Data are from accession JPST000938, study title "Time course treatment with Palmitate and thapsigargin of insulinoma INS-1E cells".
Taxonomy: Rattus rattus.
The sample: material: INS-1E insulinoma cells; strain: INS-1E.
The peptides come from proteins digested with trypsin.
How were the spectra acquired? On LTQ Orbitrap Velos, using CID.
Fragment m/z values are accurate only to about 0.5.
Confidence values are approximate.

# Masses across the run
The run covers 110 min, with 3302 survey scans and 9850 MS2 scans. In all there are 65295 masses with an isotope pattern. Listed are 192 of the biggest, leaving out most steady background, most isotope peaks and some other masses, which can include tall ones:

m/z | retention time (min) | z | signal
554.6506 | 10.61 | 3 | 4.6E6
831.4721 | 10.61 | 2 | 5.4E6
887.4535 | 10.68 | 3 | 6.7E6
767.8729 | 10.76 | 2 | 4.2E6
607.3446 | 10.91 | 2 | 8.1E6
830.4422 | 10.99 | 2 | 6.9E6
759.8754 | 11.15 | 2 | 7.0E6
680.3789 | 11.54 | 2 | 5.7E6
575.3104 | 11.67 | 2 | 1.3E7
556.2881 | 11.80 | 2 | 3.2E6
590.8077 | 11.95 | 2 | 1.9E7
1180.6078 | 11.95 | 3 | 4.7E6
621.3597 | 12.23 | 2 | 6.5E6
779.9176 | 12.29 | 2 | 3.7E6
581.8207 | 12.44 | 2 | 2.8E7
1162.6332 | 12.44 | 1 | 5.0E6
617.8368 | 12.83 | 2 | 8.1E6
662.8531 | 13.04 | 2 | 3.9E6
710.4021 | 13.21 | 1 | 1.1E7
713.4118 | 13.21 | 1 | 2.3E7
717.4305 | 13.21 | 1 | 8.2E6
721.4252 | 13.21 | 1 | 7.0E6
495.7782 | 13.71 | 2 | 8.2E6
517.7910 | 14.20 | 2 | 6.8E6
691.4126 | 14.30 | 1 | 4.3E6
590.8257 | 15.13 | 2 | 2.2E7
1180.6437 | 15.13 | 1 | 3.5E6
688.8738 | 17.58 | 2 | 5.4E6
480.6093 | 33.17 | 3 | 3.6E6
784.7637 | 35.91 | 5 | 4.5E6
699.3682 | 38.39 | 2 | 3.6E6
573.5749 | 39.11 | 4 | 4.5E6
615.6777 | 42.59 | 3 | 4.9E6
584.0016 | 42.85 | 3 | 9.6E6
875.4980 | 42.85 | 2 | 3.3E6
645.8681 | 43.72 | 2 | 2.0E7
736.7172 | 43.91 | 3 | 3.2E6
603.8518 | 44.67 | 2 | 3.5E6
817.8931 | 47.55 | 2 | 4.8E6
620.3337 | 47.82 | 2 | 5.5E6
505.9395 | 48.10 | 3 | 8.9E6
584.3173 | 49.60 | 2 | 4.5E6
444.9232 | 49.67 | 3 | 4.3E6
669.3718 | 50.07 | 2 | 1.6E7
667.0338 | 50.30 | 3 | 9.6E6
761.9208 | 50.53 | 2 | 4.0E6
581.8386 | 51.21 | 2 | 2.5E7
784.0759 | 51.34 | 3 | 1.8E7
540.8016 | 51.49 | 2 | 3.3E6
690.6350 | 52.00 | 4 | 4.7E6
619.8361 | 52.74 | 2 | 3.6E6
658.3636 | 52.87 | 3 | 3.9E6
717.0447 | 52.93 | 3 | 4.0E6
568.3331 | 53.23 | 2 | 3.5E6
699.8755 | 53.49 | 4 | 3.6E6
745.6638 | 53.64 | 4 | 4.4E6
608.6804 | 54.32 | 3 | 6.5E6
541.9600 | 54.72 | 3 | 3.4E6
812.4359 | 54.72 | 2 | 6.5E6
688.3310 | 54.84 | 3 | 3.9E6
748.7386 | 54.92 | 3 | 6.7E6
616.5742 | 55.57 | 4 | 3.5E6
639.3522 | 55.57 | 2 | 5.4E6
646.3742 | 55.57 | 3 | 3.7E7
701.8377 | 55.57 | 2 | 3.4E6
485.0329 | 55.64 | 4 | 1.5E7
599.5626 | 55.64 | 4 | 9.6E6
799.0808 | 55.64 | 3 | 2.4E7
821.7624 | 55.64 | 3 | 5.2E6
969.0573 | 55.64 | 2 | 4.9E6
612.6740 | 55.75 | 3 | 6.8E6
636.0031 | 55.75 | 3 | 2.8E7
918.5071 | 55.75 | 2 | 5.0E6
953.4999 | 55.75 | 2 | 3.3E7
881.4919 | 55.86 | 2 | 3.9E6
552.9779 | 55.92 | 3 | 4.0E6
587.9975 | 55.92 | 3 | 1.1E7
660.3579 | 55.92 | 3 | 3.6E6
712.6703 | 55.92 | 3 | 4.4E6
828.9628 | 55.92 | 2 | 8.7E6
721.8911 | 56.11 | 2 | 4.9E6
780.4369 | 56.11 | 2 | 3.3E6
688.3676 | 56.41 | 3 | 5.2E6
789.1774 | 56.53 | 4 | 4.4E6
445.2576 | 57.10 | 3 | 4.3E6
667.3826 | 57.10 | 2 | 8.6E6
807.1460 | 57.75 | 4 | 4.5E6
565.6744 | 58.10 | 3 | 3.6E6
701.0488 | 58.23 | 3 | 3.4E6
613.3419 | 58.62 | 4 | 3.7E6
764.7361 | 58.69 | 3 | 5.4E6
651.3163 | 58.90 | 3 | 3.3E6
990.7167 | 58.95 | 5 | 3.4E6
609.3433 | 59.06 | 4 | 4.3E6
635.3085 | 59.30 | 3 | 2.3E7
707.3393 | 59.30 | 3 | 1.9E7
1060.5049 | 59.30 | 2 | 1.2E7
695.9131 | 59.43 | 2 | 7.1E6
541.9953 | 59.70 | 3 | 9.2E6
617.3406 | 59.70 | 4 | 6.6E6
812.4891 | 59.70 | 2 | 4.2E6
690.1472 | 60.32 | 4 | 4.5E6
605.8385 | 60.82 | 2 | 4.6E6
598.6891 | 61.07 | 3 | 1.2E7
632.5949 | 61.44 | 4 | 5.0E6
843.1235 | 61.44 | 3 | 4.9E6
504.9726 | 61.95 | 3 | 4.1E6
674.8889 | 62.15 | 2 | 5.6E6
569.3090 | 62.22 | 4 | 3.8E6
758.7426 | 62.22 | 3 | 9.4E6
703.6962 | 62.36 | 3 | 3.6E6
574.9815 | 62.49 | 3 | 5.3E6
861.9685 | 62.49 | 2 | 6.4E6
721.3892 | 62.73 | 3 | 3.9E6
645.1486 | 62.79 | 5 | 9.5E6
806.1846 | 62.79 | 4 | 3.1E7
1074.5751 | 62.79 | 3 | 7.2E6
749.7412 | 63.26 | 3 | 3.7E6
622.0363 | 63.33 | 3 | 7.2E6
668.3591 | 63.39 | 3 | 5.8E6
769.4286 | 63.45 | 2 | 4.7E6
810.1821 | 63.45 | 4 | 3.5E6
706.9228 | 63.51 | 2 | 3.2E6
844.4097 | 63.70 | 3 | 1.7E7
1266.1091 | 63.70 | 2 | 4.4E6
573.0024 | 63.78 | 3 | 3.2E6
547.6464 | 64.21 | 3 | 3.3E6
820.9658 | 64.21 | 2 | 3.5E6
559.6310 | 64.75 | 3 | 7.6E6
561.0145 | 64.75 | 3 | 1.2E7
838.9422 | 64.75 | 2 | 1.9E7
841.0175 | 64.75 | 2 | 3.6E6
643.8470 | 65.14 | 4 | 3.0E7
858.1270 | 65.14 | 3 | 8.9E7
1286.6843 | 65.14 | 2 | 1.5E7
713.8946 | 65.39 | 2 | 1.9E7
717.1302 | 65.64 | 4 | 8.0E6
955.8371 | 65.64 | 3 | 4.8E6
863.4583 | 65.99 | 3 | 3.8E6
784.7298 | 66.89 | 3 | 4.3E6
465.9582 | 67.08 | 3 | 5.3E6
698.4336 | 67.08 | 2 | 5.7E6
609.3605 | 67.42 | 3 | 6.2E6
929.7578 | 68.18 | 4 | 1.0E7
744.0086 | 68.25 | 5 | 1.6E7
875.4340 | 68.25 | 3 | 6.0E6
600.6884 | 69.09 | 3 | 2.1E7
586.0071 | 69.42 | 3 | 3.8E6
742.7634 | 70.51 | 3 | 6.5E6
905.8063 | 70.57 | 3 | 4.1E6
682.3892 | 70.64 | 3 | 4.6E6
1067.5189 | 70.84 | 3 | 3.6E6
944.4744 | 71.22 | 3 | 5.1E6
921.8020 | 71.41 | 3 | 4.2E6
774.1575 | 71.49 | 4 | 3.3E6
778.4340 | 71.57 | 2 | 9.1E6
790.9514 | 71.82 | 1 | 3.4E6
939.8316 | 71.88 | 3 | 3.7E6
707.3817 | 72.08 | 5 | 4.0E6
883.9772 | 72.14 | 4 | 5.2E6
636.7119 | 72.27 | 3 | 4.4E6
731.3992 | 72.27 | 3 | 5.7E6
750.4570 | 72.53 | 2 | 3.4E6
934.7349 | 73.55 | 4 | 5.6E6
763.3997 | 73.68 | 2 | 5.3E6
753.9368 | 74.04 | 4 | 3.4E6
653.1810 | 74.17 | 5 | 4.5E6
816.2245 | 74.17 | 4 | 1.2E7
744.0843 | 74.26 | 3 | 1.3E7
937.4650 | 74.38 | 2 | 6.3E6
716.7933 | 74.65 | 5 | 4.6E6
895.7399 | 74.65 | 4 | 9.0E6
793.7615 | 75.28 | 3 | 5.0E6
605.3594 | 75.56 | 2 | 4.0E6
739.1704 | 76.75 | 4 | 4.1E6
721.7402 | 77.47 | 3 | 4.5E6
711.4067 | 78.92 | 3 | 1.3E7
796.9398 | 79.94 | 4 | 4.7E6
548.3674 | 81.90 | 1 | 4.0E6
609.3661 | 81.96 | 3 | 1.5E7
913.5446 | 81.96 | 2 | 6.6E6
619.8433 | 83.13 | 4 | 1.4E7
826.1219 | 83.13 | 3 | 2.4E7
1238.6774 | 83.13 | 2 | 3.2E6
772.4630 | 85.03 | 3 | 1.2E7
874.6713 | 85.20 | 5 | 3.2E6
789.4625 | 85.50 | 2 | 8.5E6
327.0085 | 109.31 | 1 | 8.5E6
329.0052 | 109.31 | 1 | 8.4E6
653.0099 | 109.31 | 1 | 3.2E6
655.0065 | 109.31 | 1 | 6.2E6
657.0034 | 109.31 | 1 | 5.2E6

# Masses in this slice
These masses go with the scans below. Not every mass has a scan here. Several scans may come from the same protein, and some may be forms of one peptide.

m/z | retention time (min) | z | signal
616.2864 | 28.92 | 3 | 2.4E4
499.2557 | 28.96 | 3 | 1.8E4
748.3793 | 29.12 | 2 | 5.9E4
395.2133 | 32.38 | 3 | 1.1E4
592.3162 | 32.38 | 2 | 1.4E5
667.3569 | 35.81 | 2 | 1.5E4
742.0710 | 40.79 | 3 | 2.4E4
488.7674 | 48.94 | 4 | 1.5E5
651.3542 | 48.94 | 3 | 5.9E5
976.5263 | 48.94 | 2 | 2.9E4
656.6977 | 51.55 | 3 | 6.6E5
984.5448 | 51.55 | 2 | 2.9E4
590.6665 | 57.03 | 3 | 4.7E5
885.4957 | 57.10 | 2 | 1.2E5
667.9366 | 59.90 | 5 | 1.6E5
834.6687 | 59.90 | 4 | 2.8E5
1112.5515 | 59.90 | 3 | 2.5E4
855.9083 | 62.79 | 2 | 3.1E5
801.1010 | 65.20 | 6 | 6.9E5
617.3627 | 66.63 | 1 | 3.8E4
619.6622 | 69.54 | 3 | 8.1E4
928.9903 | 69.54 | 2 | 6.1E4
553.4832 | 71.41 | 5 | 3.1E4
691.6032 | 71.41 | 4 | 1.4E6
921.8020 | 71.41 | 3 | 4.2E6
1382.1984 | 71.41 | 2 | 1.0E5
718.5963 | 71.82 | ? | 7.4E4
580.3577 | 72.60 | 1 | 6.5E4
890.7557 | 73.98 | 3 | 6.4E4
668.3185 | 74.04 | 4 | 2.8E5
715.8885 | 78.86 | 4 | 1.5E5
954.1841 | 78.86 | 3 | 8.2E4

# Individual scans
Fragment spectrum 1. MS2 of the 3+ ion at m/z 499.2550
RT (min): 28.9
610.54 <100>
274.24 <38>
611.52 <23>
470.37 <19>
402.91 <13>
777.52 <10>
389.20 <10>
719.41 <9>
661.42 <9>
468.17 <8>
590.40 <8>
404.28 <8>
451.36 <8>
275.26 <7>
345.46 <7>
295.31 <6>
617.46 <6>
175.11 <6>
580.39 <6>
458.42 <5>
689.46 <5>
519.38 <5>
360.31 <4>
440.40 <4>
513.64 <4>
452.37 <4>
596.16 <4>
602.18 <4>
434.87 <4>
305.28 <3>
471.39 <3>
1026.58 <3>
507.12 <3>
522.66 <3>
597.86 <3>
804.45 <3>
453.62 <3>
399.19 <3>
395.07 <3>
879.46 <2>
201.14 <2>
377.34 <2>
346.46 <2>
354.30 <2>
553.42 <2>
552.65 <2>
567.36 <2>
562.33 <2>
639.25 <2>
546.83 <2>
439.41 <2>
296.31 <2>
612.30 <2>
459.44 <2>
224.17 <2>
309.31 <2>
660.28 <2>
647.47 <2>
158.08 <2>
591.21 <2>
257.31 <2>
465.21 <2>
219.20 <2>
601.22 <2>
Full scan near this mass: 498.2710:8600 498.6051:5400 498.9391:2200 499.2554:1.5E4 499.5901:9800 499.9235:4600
Fragment matches: {"y1+ +R": 175.11, "y2+ +V": 274.24, "y4+ +PV": 470.37, "y5+ +M(ox)": 617.46, "y6+ +C(cam)": 777.52, "y6++": 389.20, "y9++ +DAE": 546.83, "b1+ +(itraq8)-V": 404.28, "b2+ +D": 519.38, "b3+ +A": 590.40, "b4+ +E": 719.41, "b5+ +C(cam)": 879.46, "b5++": 440.40, "b6+ +M(ox)": 1026.58, "b9++ +PVV": 661.42, "y4+ isotope": 471.39, "b3+ isotope": 591.21}
Proposed sequence: (itraq8)-VDAEC(cam)M(ox)PVVR (confidence 0.99)
Source protein: Galectin-3-binding protein (Lgals3bp, O70513, Rattus norvegicus)

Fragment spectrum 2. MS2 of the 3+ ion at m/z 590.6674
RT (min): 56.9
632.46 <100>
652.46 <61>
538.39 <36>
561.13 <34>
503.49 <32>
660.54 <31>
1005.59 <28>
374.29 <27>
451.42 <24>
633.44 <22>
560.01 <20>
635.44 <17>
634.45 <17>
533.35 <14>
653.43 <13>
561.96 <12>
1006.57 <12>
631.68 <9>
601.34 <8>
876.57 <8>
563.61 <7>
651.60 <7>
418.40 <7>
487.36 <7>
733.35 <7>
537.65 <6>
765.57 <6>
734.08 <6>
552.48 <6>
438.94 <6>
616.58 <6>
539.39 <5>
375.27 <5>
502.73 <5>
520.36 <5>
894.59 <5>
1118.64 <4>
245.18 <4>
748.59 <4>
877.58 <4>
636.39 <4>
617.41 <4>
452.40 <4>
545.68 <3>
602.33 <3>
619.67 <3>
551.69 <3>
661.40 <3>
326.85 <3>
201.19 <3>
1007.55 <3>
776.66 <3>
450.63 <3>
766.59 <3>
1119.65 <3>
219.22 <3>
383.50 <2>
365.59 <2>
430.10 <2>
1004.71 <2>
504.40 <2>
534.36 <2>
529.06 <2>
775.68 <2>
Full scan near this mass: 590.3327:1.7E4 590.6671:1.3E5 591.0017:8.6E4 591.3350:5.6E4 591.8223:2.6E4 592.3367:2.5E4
Fragment matches: {"y1+ +K(itraq8)": 451.42, "y2+ +S": 538.39, "y3+ +N": 652.46, "y4+ +L": 765.57, "y5+ +E": 894.59, "b1+ +(itraq8)-L": 418.40, "b2+ +D": 533.35, "b3+ +V": 632.46, "b5+ +PM(ox)": 876.57, "b6+ +E": 1005.59, "b6++": 503.49, "b7+ +L": 1118.64, "b7++": 560.01, "b9++ +NS": 660.54, "y2-H2O+": 520.36, "y3-NH3+": 635.44, "y1+ isotope": 452.40, "b2+ isotope": 534.36, "y2+ isotope": 539.39, "b3+ isotope": 633.44, "y3-NH3+ isotope": 636.39, "y3+ isotope": 653.43, "y4+ isotope": 766.59, "b6+ isotope": 1006.57, "b7+ isotope": 1119.65}
Proposed sequence: (itraq8)-LDVPM(ox)ELNSK(itraq8) (confidence 0.99)
Source protein: Basal cell adhesion molecule (Bcam, Q9ESS6, Rattus norvegicus)

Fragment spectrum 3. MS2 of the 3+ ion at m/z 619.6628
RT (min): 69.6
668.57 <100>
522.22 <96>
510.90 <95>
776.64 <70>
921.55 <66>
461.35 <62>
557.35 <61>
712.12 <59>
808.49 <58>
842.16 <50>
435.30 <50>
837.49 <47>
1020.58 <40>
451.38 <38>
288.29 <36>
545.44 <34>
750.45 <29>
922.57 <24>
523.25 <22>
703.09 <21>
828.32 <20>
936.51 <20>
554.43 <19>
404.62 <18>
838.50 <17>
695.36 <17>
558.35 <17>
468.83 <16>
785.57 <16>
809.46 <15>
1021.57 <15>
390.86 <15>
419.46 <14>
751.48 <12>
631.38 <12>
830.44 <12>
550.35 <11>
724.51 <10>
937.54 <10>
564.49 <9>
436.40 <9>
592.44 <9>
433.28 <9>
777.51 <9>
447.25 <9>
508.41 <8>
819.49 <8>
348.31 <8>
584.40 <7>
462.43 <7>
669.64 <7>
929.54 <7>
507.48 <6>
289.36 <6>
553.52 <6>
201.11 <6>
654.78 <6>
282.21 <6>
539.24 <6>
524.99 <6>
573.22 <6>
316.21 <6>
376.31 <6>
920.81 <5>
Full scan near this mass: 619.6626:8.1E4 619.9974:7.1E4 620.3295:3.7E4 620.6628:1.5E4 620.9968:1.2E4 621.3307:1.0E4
Fragment matches: {"y2+ +IR": 288.29, "y3+ +M(ox)": 435.30, "y4+ +S": 522.22, "y6+ +EV": 750.45, "y7+ +S": 837.49, "y7++": 419.46, "y8+ +V": 936.51, "y8++": 468.83, "b1+ +(itraq8)-Q": 433.28, "b3+ +M(ox)D": 695.36, "b4+ +I": 808.49, "b5+ +I": 921.55, "b6+ +V": 1020.58, "b6++": 510.90, "b7++ +S": 554.43, "b9++ +EV": 668.57, "b10++ +S": 712.12, "b11++ +M(ox)": 785.57, "b12++ +I": 842.16, "y7-H2O+": 819.49, "b7-H2O++": 545.44, "b10-H2O++": 703.09, "b11-H2O++": 776.64, "y3+ isotope": 436.40, "y4+ isotope": 523.25, "y6+ isotope": 751.48, "b4+ isotope": 809.46, "y7+ isotope": 838.50, "b5+ isotope": 922.57, "y8+ isotope": 937.54, "b6+ isotope": 1021.57}
Proposed sequence: (itraq8)-QM(ox)DIIVSEVSM(ox)IR (confidence 0.99)
Source protein: DNA-directed RNA polymerase subunit beta (Polr2b, A6JCV0, Rattus norvegicus)

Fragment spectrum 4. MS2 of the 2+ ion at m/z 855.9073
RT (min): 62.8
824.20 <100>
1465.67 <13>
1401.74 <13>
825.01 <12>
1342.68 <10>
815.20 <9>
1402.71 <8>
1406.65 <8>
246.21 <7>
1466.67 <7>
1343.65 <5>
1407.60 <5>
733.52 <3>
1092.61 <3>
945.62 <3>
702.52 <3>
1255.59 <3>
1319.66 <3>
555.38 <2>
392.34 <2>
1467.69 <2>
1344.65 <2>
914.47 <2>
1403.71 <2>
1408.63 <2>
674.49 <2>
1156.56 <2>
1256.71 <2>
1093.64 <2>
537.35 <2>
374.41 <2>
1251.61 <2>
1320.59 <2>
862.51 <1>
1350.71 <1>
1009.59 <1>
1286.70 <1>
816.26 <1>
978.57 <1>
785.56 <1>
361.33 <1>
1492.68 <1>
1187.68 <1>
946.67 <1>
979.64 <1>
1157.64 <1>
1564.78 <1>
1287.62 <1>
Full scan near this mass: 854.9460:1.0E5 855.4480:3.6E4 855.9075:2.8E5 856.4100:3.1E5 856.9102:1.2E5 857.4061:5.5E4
Fragment matches: {"y2+ +AR": 246.21, "y6+": 733.52, "y10+": 1319.66, "b1+ +(itraq8)-S": 392.34, "b3+ +YF": 702.52, "b5+ +M(ox)E": 978.57, "b7+ +C(cam)L": 1251.61, "b8+ +V": 1350.71, "b9+ +D": 1465.67, "b2-H2O+": 537.35, "a3+": 674.49, "b5+ isotope": 979.64, "y10+ isotope": 1320.59, "b9+ isotope": 1466.67}
Proposed sequence: (itraq8)-SYFM(ox)EC(cam)LVDAR (confidence 0.90)
Source protein: PTPRF interacting protein alpha 1 (Ppfia1, A0A0G2K3L9, Rattus norvegicus)

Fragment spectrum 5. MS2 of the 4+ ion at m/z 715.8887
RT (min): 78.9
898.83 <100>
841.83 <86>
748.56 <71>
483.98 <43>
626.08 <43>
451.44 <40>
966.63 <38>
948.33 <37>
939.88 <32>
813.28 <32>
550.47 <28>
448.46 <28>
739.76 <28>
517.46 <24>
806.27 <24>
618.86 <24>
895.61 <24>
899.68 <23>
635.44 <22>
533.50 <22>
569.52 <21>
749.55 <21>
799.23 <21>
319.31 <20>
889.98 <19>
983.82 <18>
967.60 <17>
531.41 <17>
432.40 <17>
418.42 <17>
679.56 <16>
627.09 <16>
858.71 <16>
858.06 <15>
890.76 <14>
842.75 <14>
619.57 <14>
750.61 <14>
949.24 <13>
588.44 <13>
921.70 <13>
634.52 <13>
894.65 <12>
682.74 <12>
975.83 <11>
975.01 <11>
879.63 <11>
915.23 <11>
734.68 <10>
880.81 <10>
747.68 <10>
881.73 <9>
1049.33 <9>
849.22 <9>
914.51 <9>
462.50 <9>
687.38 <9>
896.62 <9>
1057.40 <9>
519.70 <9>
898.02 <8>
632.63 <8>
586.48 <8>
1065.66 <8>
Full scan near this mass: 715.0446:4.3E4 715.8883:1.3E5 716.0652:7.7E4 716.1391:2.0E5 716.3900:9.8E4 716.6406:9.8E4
Fragment matches: {"y1+ +K(itraq8)": 451.44, "y6++": 462.50, "y8++ +VD": 569.52, "y9++ +L": 626.08, "y11++ +NI": 739.76, "y12++ +F": 813.28, "y13++ +G": 841.83, "y14++ +N": 898.83, "y15++ +V": 948.33, "y16++ +A": 983.82, "y17++ +F": 1057.40, "b4+": 635.44, "b5+ +L": 748.56, "b6+ +F": 895.61, "b7+ +A": 966.63, "b7++": 483.98, "b8+ +V": 1065.66, "b13++": 806.27, "b6+ isotope": 896.62, "b7+ isotope": 967.60}
Proposed sequence: (itraq8)-GDSALFAVNGFNILVDGGSDRK(itraq8) (confidence 0.99)
Source protein: Microtubule-associated protein 1A (Map1a, P34926, Rattus norvegicus)

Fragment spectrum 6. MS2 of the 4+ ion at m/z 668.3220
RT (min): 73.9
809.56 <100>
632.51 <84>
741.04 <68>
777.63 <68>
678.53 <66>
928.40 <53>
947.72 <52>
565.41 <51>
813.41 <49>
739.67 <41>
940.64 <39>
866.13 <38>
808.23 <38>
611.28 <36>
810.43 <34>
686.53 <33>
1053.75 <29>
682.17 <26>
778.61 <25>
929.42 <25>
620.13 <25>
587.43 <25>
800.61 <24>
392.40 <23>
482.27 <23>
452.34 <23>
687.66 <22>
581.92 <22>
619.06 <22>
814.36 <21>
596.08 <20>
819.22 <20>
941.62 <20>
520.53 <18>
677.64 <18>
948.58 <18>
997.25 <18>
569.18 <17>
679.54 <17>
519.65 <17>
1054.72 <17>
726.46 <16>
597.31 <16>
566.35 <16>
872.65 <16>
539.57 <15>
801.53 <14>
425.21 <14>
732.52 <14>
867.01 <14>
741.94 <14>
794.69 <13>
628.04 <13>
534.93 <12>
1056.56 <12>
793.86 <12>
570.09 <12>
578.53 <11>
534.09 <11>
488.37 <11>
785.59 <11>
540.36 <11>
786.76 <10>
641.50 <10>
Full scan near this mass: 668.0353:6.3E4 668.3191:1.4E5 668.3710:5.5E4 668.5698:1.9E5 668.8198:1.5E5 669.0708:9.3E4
Fragment matches: {"y3+ +FC(cam)R": 482.27, "y4+ +E": 611.28, "y5+ +D": 726.46, "y6+ +S": 813.41, "y7+ +D": 928.40, "y8+ +Q": 1056.56, "y12++": 741.04, "y13++ +H": 809.56, "y14++ +L": 866.13, "y15++ +Y": 947.72, "y16++ +V": 997.25, "b1+ +(itraq8)-F": 452.34, "b2+ +L": 565.41, "b3+ +L": 678.53, "b4+ +V": 777.63, "b5+ +Y": 940.64, "b7++ +LH": 596.08, "b9++ +GD": 682.17, "b10++ +D": 739.67, "b11++ +H": 808.23, "b6+ or y17++": 1053.75, "b2+ isotope": 566.35, "b3+ isotope": 679.54, "b4+ isotope": 778.61, "y6+ isotope": 814.36, "y7+ isotope": 929.42, "b5+ isotope": 941.62}
Proposed sequence: (itraq8)-FLLVYLHGDDHQDSDEFC(cam)R (confidence 0.90)
Source protein: FAS-associated factor 2 (Faf2, Q5BK32, Rattus norvegicus)

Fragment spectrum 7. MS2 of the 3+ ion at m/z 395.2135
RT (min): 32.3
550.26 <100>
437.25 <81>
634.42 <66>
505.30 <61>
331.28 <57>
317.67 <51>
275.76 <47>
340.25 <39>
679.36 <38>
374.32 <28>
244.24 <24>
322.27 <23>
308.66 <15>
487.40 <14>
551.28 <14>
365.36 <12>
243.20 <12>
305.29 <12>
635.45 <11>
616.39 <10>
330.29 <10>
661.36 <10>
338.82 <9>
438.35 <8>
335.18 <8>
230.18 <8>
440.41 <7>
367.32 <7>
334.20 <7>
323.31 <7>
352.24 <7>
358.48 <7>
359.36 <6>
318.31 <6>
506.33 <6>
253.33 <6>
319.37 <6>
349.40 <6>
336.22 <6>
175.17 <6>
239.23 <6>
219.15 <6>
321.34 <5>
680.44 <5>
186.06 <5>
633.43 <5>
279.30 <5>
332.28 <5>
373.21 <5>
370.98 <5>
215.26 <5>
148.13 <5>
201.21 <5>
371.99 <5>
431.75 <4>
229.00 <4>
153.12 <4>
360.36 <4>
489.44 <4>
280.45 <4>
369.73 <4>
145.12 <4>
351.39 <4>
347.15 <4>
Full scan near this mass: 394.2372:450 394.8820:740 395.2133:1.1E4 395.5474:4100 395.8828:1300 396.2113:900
Fragment matches: {"y1+ +R": 175.17, "y2+ +M(ox)": 322.27, "y3+ +D": 437.25, "y4+ +L": 550.26, "y4++": 275.76, "y5+ +E": 679.36, "y5++": 340.25, "b3+ +(itraq8)-SIE": 634.42, "b4++ +L": 374.32, "y5-H2O+": 661.36, "b2-H2O+": 487.40, "b3-H2O+": 616.39, "b4-H2O++": 365.36, "b6++ or b2+": 505.30, "y3+ isotope": 438.35, "y4+ isotope": 551.28, "b3+ isotope": 635.45, "y5+ isotope": 680.44}
Proposed sequence: (itraq8)-SIELDM(ox)R (confidence 0.99)
Source protein: Biogenesis of lysosome-related organelles complex 1 subunit 1 (Bloc1s1, D3ZKU7, Rattus norvegicus)

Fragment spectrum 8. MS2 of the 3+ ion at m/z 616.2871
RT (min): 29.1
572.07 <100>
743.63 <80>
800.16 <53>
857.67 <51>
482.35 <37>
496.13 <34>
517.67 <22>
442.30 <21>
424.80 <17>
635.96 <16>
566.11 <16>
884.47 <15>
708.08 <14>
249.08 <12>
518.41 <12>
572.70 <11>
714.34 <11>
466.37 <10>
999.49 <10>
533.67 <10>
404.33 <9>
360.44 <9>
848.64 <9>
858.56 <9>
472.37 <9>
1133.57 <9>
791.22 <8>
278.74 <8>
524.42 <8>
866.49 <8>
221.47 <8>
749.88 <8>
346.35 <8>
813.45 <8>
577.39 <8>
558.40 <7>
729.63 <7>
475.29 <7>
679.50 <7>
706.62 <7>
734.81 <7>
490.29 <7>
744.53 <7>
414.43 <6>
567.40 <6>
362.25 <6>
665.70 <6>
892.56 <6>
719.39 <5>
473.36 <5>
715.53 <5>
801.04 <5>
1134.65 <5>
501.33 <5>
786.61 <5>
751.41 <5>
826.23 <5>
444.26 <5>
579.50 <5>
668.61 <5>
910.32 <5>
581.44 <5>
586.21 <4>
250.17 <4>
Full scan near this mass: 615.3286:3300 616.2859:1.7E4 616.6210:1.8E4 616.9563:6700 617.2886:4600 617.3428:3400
Fragment matches: {"y2+ +DD": 249.08, "y3+ +L": 362.25, "y5+ +GA": 490.29, "y6+ +S": 577.39, "y7+ +H": 714.34, "y8+ +V": 813.45, "y9+ +A": 884.47, "y10+ +N(deam)": 999.49, "b1+ +(itraq8)-H": 442.30, "b3++ +GG": 278.74, "b4+ +Y": 719.39, "b4++": 360.44, "b5++ +E": 424.80, "b6++ +N(deam)": 482.35, "b7++ +A": 517.67, "b8+ +V": 1133.57, "b8++": 567.40, "b9++ +H": 635.96, "b10++ +S": 679.50, "b11++ +G": 708.08, "b12++ +A": 743.63, "b12+++": 496.13, "b13++ +L": 800.16, "b13+++": 533.67, "b14++ +D": 857.67, "b14+++": 572.07, "y9-H2O+": 866.49, "b8-H2O++": 558.40, "b11+++ or y5-H2O+": 472.37, "b14-H2O++ or b5+": 848.64, "y7+ isotope": 715.53, "b8+ isotope": 1134.65}
Proposed sequence: (itraq8)-HGGYEN(deam)AVHSGALDD (confidence 0.99)
Source protein: T-complex protein 1 subunit alpha (Tcp1, P28480, Rattus norvegicus)

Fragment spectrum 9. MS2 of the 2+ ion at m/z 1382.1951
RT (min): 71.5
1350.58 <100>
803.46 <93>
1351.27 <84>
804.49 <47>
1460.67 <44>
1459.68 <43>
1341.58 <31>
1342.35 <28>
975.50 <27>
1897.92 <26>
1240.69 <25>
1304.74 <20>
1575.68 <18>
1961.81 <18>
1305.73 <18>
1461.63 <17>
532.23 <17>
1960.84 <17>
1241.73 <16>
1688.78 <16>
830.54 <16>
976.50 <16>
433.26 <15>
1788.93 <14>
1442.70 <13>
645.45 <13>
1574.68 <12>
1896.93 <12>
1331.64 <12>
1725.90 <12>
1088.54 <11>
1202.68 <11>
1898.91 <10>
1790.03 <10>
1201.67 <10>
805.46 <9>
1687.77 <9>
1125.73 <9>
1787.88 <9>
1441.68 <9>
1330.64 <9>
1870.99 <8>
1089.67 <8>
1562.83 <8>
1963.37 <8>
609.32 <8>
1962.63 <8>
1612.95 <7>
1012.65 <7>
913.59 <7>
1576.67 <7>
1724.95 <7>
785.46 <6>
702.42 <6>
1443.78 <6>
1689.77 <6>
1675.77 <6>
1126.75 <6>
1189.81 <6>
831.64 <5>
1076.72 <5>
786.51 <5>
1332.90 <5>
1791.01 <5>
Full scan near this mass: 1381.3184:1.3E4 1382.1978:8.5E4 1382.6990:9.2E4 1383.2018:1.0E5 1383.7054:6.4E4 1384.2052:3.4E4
Fragment matches: {"y5+": 609.32, "y7+ +GH": 803.46, "y9+ +GD": 975.50, "y10+ +L": 1088.54, "y11+ +L": 1201.67, "y12+ +E": 1330.64, "y13+ +E": 1459.68, "y14+ +D": 1574.68, "y15+ +I": 1687.77, "b1+ +(itraq8)-Q": 433.26, "b2+ +V": 532.23, "b3+ +L": 645.45, "b4+ +G": 702.42, "b5+ +Q": 830.54, "b7+ +M(ox)V": 1076.72, "b8+ +I": 1189.81, "b9+ +D": 1304.74, "b11+ +EE": 1562.83, "b12+ +L": 1675.77, "b13+ +L": 1788.93, "y7-H2O+": 785.46, "y13-H2O+": 1441.68, "y13-NH3+": 1442.70, "y7+ isotope": 804.49, "b5+ isotope": 831.64, "y9+ isotope": 976.50, "y10+ isotope": 1089.67, "b9+ isotope": 1305.73, "y13-NH3+ isotope": 1443.78, "y13+ isotope": 1460.67, "b13+ isotope": 1790.03}
Proposed sequence: (itraq8)-QVLGQM(ox)VIDEELLGDGHSYSPR (confidence 0.99)
Source protein: Proteasome subunit beta type-4 (Psmb4, G3V8U9, Rattus norvegicus)

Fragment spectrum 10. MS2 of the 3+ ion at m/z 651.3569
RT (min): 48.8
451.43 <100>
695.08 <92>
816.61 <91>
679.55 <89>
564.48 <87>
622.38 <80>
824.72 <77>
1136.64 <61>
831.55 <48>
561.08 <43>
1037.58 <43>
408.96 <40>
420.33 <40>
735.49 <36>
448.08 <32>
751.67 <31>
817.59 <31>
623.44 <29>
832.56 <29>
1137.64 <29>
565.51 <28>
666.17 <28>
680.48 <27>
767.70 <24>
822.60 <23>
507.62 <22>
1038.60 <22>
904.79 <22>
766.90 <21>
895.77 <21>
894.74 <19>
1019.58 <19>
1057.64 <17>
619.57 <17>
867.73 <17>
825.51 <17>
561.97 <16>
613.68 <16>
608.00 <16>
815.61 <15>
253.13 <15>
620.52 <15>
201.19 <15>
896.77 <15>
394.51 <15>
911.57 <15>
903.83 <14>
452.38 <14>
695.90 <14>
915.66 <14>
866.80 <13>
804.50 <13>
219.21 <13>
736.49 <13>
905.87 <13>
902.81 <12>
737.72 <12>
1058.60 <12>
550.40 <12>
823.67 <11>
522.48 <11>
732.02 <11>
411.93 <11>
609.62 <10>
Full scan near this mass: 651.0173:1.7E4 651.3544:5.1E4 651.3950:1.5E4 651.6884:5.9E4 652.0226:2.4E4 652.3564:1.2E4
Fragment matches: {"y1+ +K(itraq8)": 451.43, "y2+ +L": 564.48, "y3+ +D": 679.55, "y4+ +H": 816.61, "y4++": 408.96, "y5+ +V": 915.66, "y6++ +Q": 522.48, "y8++ +SS": 609.62, "y9++ +L": 666.17, "y11++ +SD": 766.90, "b1+ +(itraq8)-D": 420.33, "b3+ +SD": 622.38, "b4+ +L": 735.49, "b5+ +S": 822.60, "b7+ +SQ": 1037.58, "b8+ +V": 1136.64, "b10++ +HD": 695.08, "b11++ +L": 751.67, "b5-H2O+": 804.50, "b7-H2O+": 1019.58, "y1+ isotope": 452.38, "y2+ isotope": 565.51, "b3+ isotope": 623.44, "y3+ isotope": 680.48, "b4+ isotope": 736.49, "y4+ isotope": 817.59, "b5+ isotope": 823.67, "b7+ isotope": 1038.60, "b8+ isotope": 1137.64}
Proposed sequence: (itraq8)-DSDLSSQVHDLK(itraq8) (confidence 0.99)
Source protein: Similar to thyroid hormone receptor interactor 11 (LOC314393, A6JEJ2, Rattus norvegicus)

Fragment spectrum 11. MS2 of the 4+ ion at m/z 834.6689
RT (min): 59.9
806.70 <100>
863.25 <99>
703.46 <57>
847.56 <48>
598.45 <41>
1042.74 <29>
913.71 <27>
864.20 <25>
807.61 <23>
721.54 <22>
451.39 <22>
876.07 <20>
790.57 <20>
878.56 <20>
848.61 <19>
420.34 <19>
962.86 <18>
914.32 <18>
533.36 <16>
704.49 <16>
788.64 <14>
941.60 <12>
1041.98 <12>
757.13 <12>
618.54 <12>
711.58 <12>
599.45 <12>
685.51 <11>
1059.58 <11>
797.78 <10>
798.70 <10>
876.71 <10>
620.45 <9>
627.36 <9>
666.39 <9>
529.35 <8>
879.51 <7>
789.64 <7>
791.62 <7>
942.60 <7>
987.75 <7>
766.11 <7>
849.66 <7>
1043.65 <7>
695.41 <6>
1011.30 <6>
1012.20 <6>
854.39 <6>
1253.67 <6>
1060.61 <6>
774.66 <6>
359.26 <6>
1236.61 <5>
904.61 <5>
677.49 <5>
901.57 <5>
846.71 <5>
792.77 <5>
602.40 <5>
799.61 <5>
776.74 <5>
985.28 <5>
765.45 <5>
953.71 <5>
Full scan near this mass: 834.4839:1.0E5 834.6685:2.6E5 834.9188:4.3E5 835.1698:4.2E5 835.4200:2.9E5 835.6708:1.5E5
Fragment matches: {"y1+ +K(itraq8)": 451.39, "y2+ +F": 598.45, "y3+ +L": 711.58, "y5+ +DD": 941.60, "y6+ +T": 1042.74, "y8+ +PN": 1253.67, "y8++": 627.36, "b3+ +(itraq8)-ALE": 618.54, "b5+ +ND": 847.56, "b7+ +PD": 1059.58, "b10++ +C(cam)RH": 757.13, "b14++": 985.28, "b15++ +N": 1041.98, "b20+++": 876.07, "b21+++ +L": 913.71, "b22+++ +F": 962.86, "y11++ or b11++": 806.70, "y12++ or b12++": 863.25, "y2+ isotope": 599.45, "b5+ isotope": 848.61, "y5+ isotope": 942.60, "y6+ isotope": 1043.65, "b7+ isotope": 1060.61}
Proposed sequence: (itraq8)-ALENDPDC(cam)RHVIPM(ox)NPNTDDLFK(itraq8) (confidence 0.99)
Source protein: Plastin-3 (Pls3, Q63598, Rattus norvegicus)

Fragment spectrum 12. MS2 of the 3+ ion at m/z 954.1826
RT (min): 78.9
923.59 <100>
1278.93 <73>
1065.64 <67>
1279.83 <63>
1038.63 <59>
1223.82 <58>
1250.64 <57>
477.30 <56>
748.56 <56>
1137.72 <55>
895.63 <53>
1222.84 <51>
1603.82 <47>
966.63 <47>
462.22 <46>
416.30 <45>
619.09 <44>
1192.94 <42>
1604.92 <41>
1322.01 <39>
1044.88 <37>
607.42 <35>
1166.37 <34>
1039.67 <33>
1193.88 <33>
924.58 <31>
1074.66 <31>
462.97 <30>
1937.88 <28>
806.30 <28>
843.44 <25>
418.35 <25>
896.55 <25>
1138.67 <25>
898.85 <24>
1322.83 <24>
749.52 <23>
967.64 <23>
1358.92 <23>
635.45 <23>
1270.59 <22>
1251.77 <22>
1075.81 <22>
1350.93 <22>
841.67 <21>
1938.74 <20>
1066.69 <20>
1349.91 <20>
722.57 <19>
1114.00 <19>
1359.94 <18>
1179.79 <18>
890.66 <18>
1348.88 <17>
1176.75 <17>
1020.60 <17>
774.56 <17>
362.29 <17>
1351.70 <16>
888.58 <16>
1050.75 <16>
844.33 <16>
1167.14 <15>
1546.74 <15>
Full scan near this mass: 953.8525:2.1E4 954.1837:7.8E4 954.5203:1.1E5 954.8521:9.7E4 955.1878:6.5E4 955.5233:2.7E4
Same neutral mass as scan 5, at another charge and at about the same time. Shared peaks include that scan's b4+, b5+, b6+, b7+, b8+, b13++, y13++ and y14++.
Fragment matches: {"y2+ +RK(itraq8)": 607.42, "y3+ +D": 722.57, "y6+ +GGS": 923.59, "y7+ +D": 1038.63, "y8+ +V": 1137.72, "y13++": 841.67, "y14++ +N": 898.85, "y18++": 1114.00, "y20++ +SA": 1192.94, "b1+ +(itraq8)-G": 362.29, "b2+ +D": 477.30, "b4+ +SA": 635.45, "b5+ +L": 748.56, "b6+ +F": 895.63, "b7+ +A": 966.63, "b8+ +V": 1065.64, "b9+ +N": 1179.79, "b10++ +G": 619.09, "b13++ +FNI": 806.30, "y7-H2O+": 1020.60, "y9+ or y21++": 1250.64, "b6+ isotope": 896.55, "y6+ isotope": 924.58, "b7+ isotope": 967.64, "y7+ isotope": 1039.67, "b8+ isotope": 1066.69, "y8+ isotope": 1138.67}
Proposed sequence: (itraq8)-GDSALFAVNGFNILVDGGSDRK(itraq8) (confidence 0.99)
Source protein: Microtubule-associated protein 1A (Map1a, P34926, Rattus norvegicus)

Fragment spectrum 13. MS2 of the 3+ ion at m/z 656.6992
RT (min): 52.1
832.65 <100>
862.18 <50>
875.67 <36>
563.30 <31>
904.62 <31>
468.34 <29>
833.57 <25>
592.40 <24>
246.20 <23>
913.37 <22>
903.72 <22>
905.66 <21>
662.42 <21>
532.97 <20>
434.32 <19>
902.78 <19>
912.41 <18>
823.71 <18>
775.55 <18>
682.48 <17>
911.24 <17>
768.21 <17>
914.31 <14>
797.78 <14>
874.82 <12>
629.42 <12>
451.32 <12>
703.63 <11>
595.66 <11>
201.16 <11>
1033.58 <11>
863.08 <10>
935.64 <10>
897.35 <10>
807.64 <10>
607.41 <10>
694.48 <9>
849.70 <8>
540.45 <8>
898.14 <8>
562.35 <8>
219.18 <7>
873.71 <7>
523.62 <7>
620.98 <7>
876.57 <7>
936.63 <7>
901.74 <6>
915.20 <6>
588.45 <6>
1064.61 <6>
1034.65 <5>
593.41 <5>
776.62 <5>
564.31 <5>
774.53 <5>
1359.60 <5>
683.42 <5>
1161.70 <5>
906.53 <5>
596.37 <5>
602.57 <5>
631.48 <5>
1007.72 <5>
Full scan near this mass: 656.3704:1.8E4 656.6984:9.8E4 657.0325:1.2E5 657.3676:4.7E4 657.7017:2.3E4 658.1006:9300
Fragment matches: {"y2+ +AR": 246.20, "y4+ +K(itraq8)E": 807.64, "y6+ +GA": 935.64, "y6++": 468.34, "y7+ +E": 1064.61, "y7++": 532.97, "y10++ +VLE": 703.63, "y11++ +E": 768.21, "b1+ +(itraq8)-E": 434.32, "b2+ +E": 563.30, "b3+ +V": 662.42, "b4+ +L": 775.55, "b5+ +E": 904.62, "b6+ +E": 1033.58, "b8+ +GA": 1161.70, "b9++ +K(itraq8)": 797.78, "b10++ +E": 862.18, "b11++ +A": 897.35, "y8-H2O++": 588.45, "y10-H2O++": 694.48, "b2+ isotope": 564.31, "b4+ isotope": 776.62, "b5+ isotope": 905.66, "y6+ isotope": 936.63, "b6+ isotope": 1034.65}
Proposed sequence: (itraq8)-EEVLEEGAK(itraq8)EAR (confidence 0.99)
Source protein: Microtubule-associated protein 1A (Map1a, P34926, Rattus norvegicus)

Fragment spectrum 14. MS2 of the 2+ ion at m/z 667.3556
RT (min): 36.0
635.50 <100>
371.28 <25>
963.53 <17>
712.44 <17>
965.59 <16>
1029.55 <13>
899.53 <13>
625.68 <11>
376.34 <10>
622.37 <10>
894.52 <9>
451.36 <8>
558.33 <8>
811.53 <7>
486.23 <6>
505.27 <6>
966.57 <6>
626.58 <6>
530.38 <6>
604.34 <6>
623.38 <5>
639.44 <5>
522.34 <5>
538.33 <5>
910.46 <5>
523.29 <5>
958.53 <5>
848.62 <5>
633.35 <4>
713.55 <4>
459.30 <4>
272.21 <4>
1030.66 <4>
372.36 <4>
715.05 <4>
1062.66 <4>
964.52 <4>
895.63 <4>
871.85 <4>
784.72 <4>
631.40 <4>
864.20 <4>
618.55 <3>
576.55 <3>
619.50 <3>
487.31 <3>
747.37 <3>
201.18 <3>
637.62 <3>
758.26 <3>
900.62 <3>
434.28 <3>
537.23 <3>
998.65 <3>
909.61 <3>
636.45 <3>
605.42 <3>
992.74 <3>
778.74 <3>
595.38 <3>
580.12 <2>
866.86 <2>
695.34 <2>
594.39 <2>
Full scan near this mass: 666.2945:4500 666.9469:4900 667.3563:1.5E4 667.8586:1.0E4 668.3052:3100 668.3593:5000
Fragment matches: {"y2+ +PR": 272.21, "y3+ +V": 371.28, "y4+ +D": 486.23, "y6+ +PE": 712.44, "y7+ +V": 811.53, "y8+ +M(ox)": 958.53, "b1+ +(itraq8)-A": 376.34, "b3+ +M(ox)V": 622.37, "b5+ +PE": 848.62, "b6+ +D": 963.53, "b7+ +V": 1062.66, "y6-NH3+": 695.34, "b2-H2O+": 505.27, "b3-H2O+": 604.34, "a3+": 594.39, "y3+ isotope": 372.36, "b3+ isotope": 623.38, "y6+ isotope": 713.55, "b6+ isotope": 964.52}
Proposed sequence: (itraq8)-AM(ox)VPEDVPR (confidence 0.99)
Source protein: Histone-lysine N-methyltransferase 2B (Kmt2b, A0A0G2K1E3, Rattus norvegicus)

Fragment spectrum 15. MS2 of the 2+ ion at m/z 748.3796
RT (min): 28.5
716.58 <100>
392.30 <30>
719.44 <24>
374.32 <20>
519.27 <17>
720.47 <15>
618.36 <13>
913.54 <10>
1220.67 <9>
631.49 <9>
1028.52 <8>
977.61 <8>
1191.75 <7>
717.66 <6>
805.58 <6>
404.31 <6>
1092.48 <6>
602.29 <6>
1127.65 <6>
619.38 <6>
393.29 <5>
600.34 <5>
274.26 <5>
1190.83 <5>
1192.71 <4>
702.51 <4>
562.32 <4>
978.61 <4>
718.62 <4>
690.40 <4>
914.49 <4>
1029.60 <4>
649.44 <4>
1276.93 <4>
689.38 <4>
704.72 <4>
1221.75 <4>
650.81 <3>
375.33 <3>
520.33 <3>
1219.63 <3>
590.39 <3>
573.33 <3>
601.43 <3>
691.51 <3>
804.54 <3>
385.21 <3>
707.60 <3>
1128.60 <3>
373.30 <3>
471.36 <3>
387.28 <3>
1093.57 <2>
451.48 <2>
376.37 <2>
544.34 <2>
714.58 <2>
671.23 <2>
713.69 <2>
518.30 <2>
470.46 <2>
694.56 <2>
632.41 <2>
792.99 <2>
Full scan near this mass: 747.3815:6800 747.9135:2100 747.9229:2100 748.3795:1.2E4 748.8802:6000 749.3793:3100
The same neutral mass as scan 1, in a different charge state and at about the same time. The peaks in common include scan 1's b1+, b2+, b3+, b4+, y2+ and y4+.
Fragment matches: {"y2+ +VR": 274.26, "y3+ +V": 373.30, "y4+ +P": 470.46, "y8+": 977.61, "y9+ +D": 1092.48, "b1+ +(itraq8)-V": 404.31, "b2+ +D": 519.27, "b3+ +A": 590.39, "b4+ +E": 719.44, "y5-NH3+": 600.34, "a3+": 562.32, "b2+ isotope": 520.33, "y8+ isotope": 978.61, "y9+ isotope": 1093.57}
Proposed sequence: (itraq8)-VDAEC(cam)M(ox)PVVR (confidence 0.90)
Source protein: Galectin-3-binding protein (Lgals3bp, O70513, Rattus norvegicus)

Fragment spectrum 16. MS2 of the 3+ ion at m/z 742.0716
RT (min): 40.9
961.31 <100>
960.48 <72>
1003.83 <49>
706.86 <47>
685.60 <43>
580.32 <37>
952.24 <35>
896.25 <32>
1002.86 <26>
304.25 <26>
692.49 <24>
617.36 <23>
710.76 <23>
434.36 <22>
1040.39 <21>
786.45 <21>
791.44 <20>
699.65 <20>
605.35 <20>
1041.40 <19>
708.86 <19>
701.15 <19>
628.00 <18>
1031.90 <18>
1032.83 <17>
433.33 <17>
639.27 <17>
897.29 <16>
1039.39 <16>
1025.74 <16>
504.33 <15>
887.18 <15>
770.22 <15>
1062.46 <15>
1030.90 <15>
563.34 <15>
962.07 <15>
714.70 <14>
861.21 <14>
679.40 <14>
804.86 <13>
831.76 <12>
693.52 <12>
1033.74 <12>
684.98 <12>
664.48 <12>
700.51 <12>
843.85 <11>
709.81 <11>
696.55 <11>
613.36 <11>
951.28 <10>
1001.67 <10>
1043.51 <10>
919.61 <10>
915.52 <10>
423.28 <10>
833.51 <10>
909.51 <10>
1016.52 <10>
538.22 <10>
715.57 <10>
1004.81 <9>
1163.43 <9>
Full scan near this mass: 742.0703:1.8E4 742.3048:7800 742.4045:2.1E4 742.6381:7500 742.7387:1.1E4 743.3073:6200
Fragment matches: {"y2+ +ER": 304.25, "y3+ +E": 433.33, "y4+ +A": 504.33, "y5+ +L": 617.36, "y11++": 831.76, "y12++ +E": 896.25, "b1+ +(itraq8)-E": 434.36, "b2+ +E": 563.34, "b3+ +E": 692.49, "b4+ +V": 791.44, "b5+ +Q": 919.61, "b9++": 861.21, "b11++ +AE": 961.31, "b12++ +E": 1025.74, "b11-H2O++": 952.24, "a3+": 664.48, "b3+ isotope": 693.52}
Proposed sequence: (itraq8)-EEEVQQQK(itraq8)LAEER (confidence 0.95)
Source protein: FAS-associated factor 2 (Faf2, Q5BK32, Rattus norvegicus)

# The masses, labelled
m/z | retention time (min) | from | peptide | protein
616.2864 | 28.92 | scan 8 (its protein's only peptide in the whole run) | (itraq8)-HGGYEN(deam)AVHSGALDD | Tcp1 (rests on one peptide)
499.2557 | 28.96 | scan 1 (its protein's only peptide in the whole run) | (itraq8)-VDAEC(cam)M(ox)PVVR | Lgals3bp (rests on one peptide)
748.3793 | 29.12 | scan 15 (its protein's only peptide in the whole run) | (itraq8)-VDAEC(cam)M(ox)PVVR | Lgals3bp (rests on one peptide)
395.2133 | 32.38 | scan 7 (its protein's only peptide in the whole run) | (itraq8)-SIELDM(ox)R | Bloc1s1 (rests on one peptide)
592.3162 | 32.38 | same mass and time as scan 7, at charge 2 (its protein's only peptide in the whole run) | (itraq8)-SIELDM(ox)R | Bloc1s1 (rests on one peptide)
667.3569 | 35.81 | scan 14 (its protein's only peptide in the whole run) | (itraq8)-AM(ox)VPEDVPR | Kmt2b (rests on one peptide)
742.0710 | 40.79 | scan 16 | (itraq8)-EEEVQQQK(itraq8)LAEER | Faf2
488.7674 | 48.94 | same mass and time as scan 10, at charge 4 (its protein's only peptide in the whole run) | (itraq8)-DSDLSSQVHDLK(itraq8) | Similar to thyroid hormone receptor interactor 11 (A6JEJ2) (rests on one peptide)
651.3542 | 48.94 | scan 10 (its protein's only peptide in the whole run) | (itraq8)-DSDLSSQVHDLK(itraq8) | Similar to thyroid hormone receptor interactor 11 (A6JEJ2) (rests on one peptide)
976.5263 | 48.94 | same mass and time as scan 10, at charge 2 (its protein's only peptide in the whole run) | (itraq8)-DSDLSSQVHDLK(itraq8) | Similar to thyroid hormone receptor interactor 11 (A6JEJ2) (rests on one peptide)
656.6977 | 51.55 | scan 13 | (itraq8)-EEVLEEGAK(itraq8)EAR | Map1a
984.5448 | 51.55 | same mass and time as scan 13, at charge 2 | (itraq8)-EEVLEEGAK(itraq8)EAR | Map1a
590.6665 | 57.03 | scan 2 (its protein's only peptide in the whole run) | (itraq8)-LDVPM(ox)ELNSK(itraq8) | Bcam (rests on one peptide)
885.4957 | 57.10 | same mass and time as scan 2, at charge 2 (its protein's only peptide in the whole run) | (itraq8)-LDVPM(ox)ELNSK(itraq8) | Bcam (rests on one peptide)
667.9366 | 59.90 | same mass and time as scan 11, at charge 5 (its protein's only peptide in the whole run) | (itraq8)-ALENDPDC(cam)RHVIPM(ox)NPNTDDLFK(itraq8) | Pls3 (rests on one peptide)
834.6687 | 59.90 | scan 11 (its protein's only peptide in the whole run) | (itraq8)-ALENDPDC(cam)RHVIPM(ox)NPNTDDLFK(itraq8) | Pls3 (rests on one peptide)
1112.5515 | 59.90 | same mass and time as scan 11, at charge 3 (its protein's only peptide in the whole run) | (itraq8)-ALENDPDC(cam)RHVIPM(ox)NPNTDDLFK(itraq8) | Pls3 (rests on one peptide)
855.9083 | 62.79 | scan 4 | (itraq8)-SYFM(ox)EC(cam)LVDAR | Ppfia1
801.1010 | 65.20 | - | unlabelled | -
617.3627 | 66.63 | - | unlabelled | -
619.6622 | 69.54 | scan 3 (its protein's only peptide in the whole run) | (itraq8)-QM(ox)DIIVSEVSM(ox)IR | Polr2b (rests on one peptide)
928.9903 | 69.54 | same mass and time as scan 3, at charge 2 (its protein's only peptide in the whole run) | (itraq8)-QM(ox)DIIVSEVSM(ox)IR | Polr2b (rests on one peptide)
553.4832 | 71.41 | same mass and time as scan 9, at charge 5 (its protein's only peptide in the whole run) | (itraq8)-QVLGQM(ox)VIDEELLGDGHSYSPR | Psmb4 (rests on one peptide)
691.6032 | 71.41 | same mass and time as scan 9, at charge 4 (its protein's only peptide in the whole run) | (itraq8)-QVLGQM(ox)VIDEELLGDGHSYSPR | Psmb4 (rests on one peptide)
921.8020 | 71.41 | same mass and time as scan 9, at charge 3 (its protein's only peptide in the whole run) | (itraq8)-QVLGQM(ox)VIDEELLGDGHSYSPR | Psmb4 (rests on one peptide)
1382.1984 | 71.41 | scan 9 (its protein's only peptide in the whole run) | (itraq8)-QVLGQM(ox)VIDEELLGDGHSYSPR | Psmb4 (rests on one peptide)
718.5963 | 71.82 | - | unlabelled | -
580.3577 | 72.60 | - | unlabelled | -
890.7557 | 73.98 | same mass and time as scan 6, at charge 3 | (itraq8)-FLLVYLHGDDHQDSDEFC(cam)R | Faf2
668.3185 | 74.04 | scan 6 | (itraq8)-FLLVYLHGDDHQDSDEFC(cam)R | Faf2
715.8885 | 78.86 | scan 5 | (itraq8)-GDSALFAVNGFNILVDGGSDRK(itraq8) | Map1a
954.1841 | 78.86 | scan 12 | (itraq8)-GDSALFAVNGFNILVDGGSDRK(itraq8) | Map1a

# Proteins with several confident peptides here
- Scans 5, 12 and 13: 2 peptides of Microtubule-associated protein 1A (Map1a, P34926, Rattus norvegicus). These scans cover residues 48-69 and 338-349 of its 2774 residues.
- Scans 6 and 16: 2 peptides of FAS-associated factor 2 (Faf2, Q5BK32, Rattus norvegicus). These scans cover residues 73-91 and 223-235 of its 346 residues.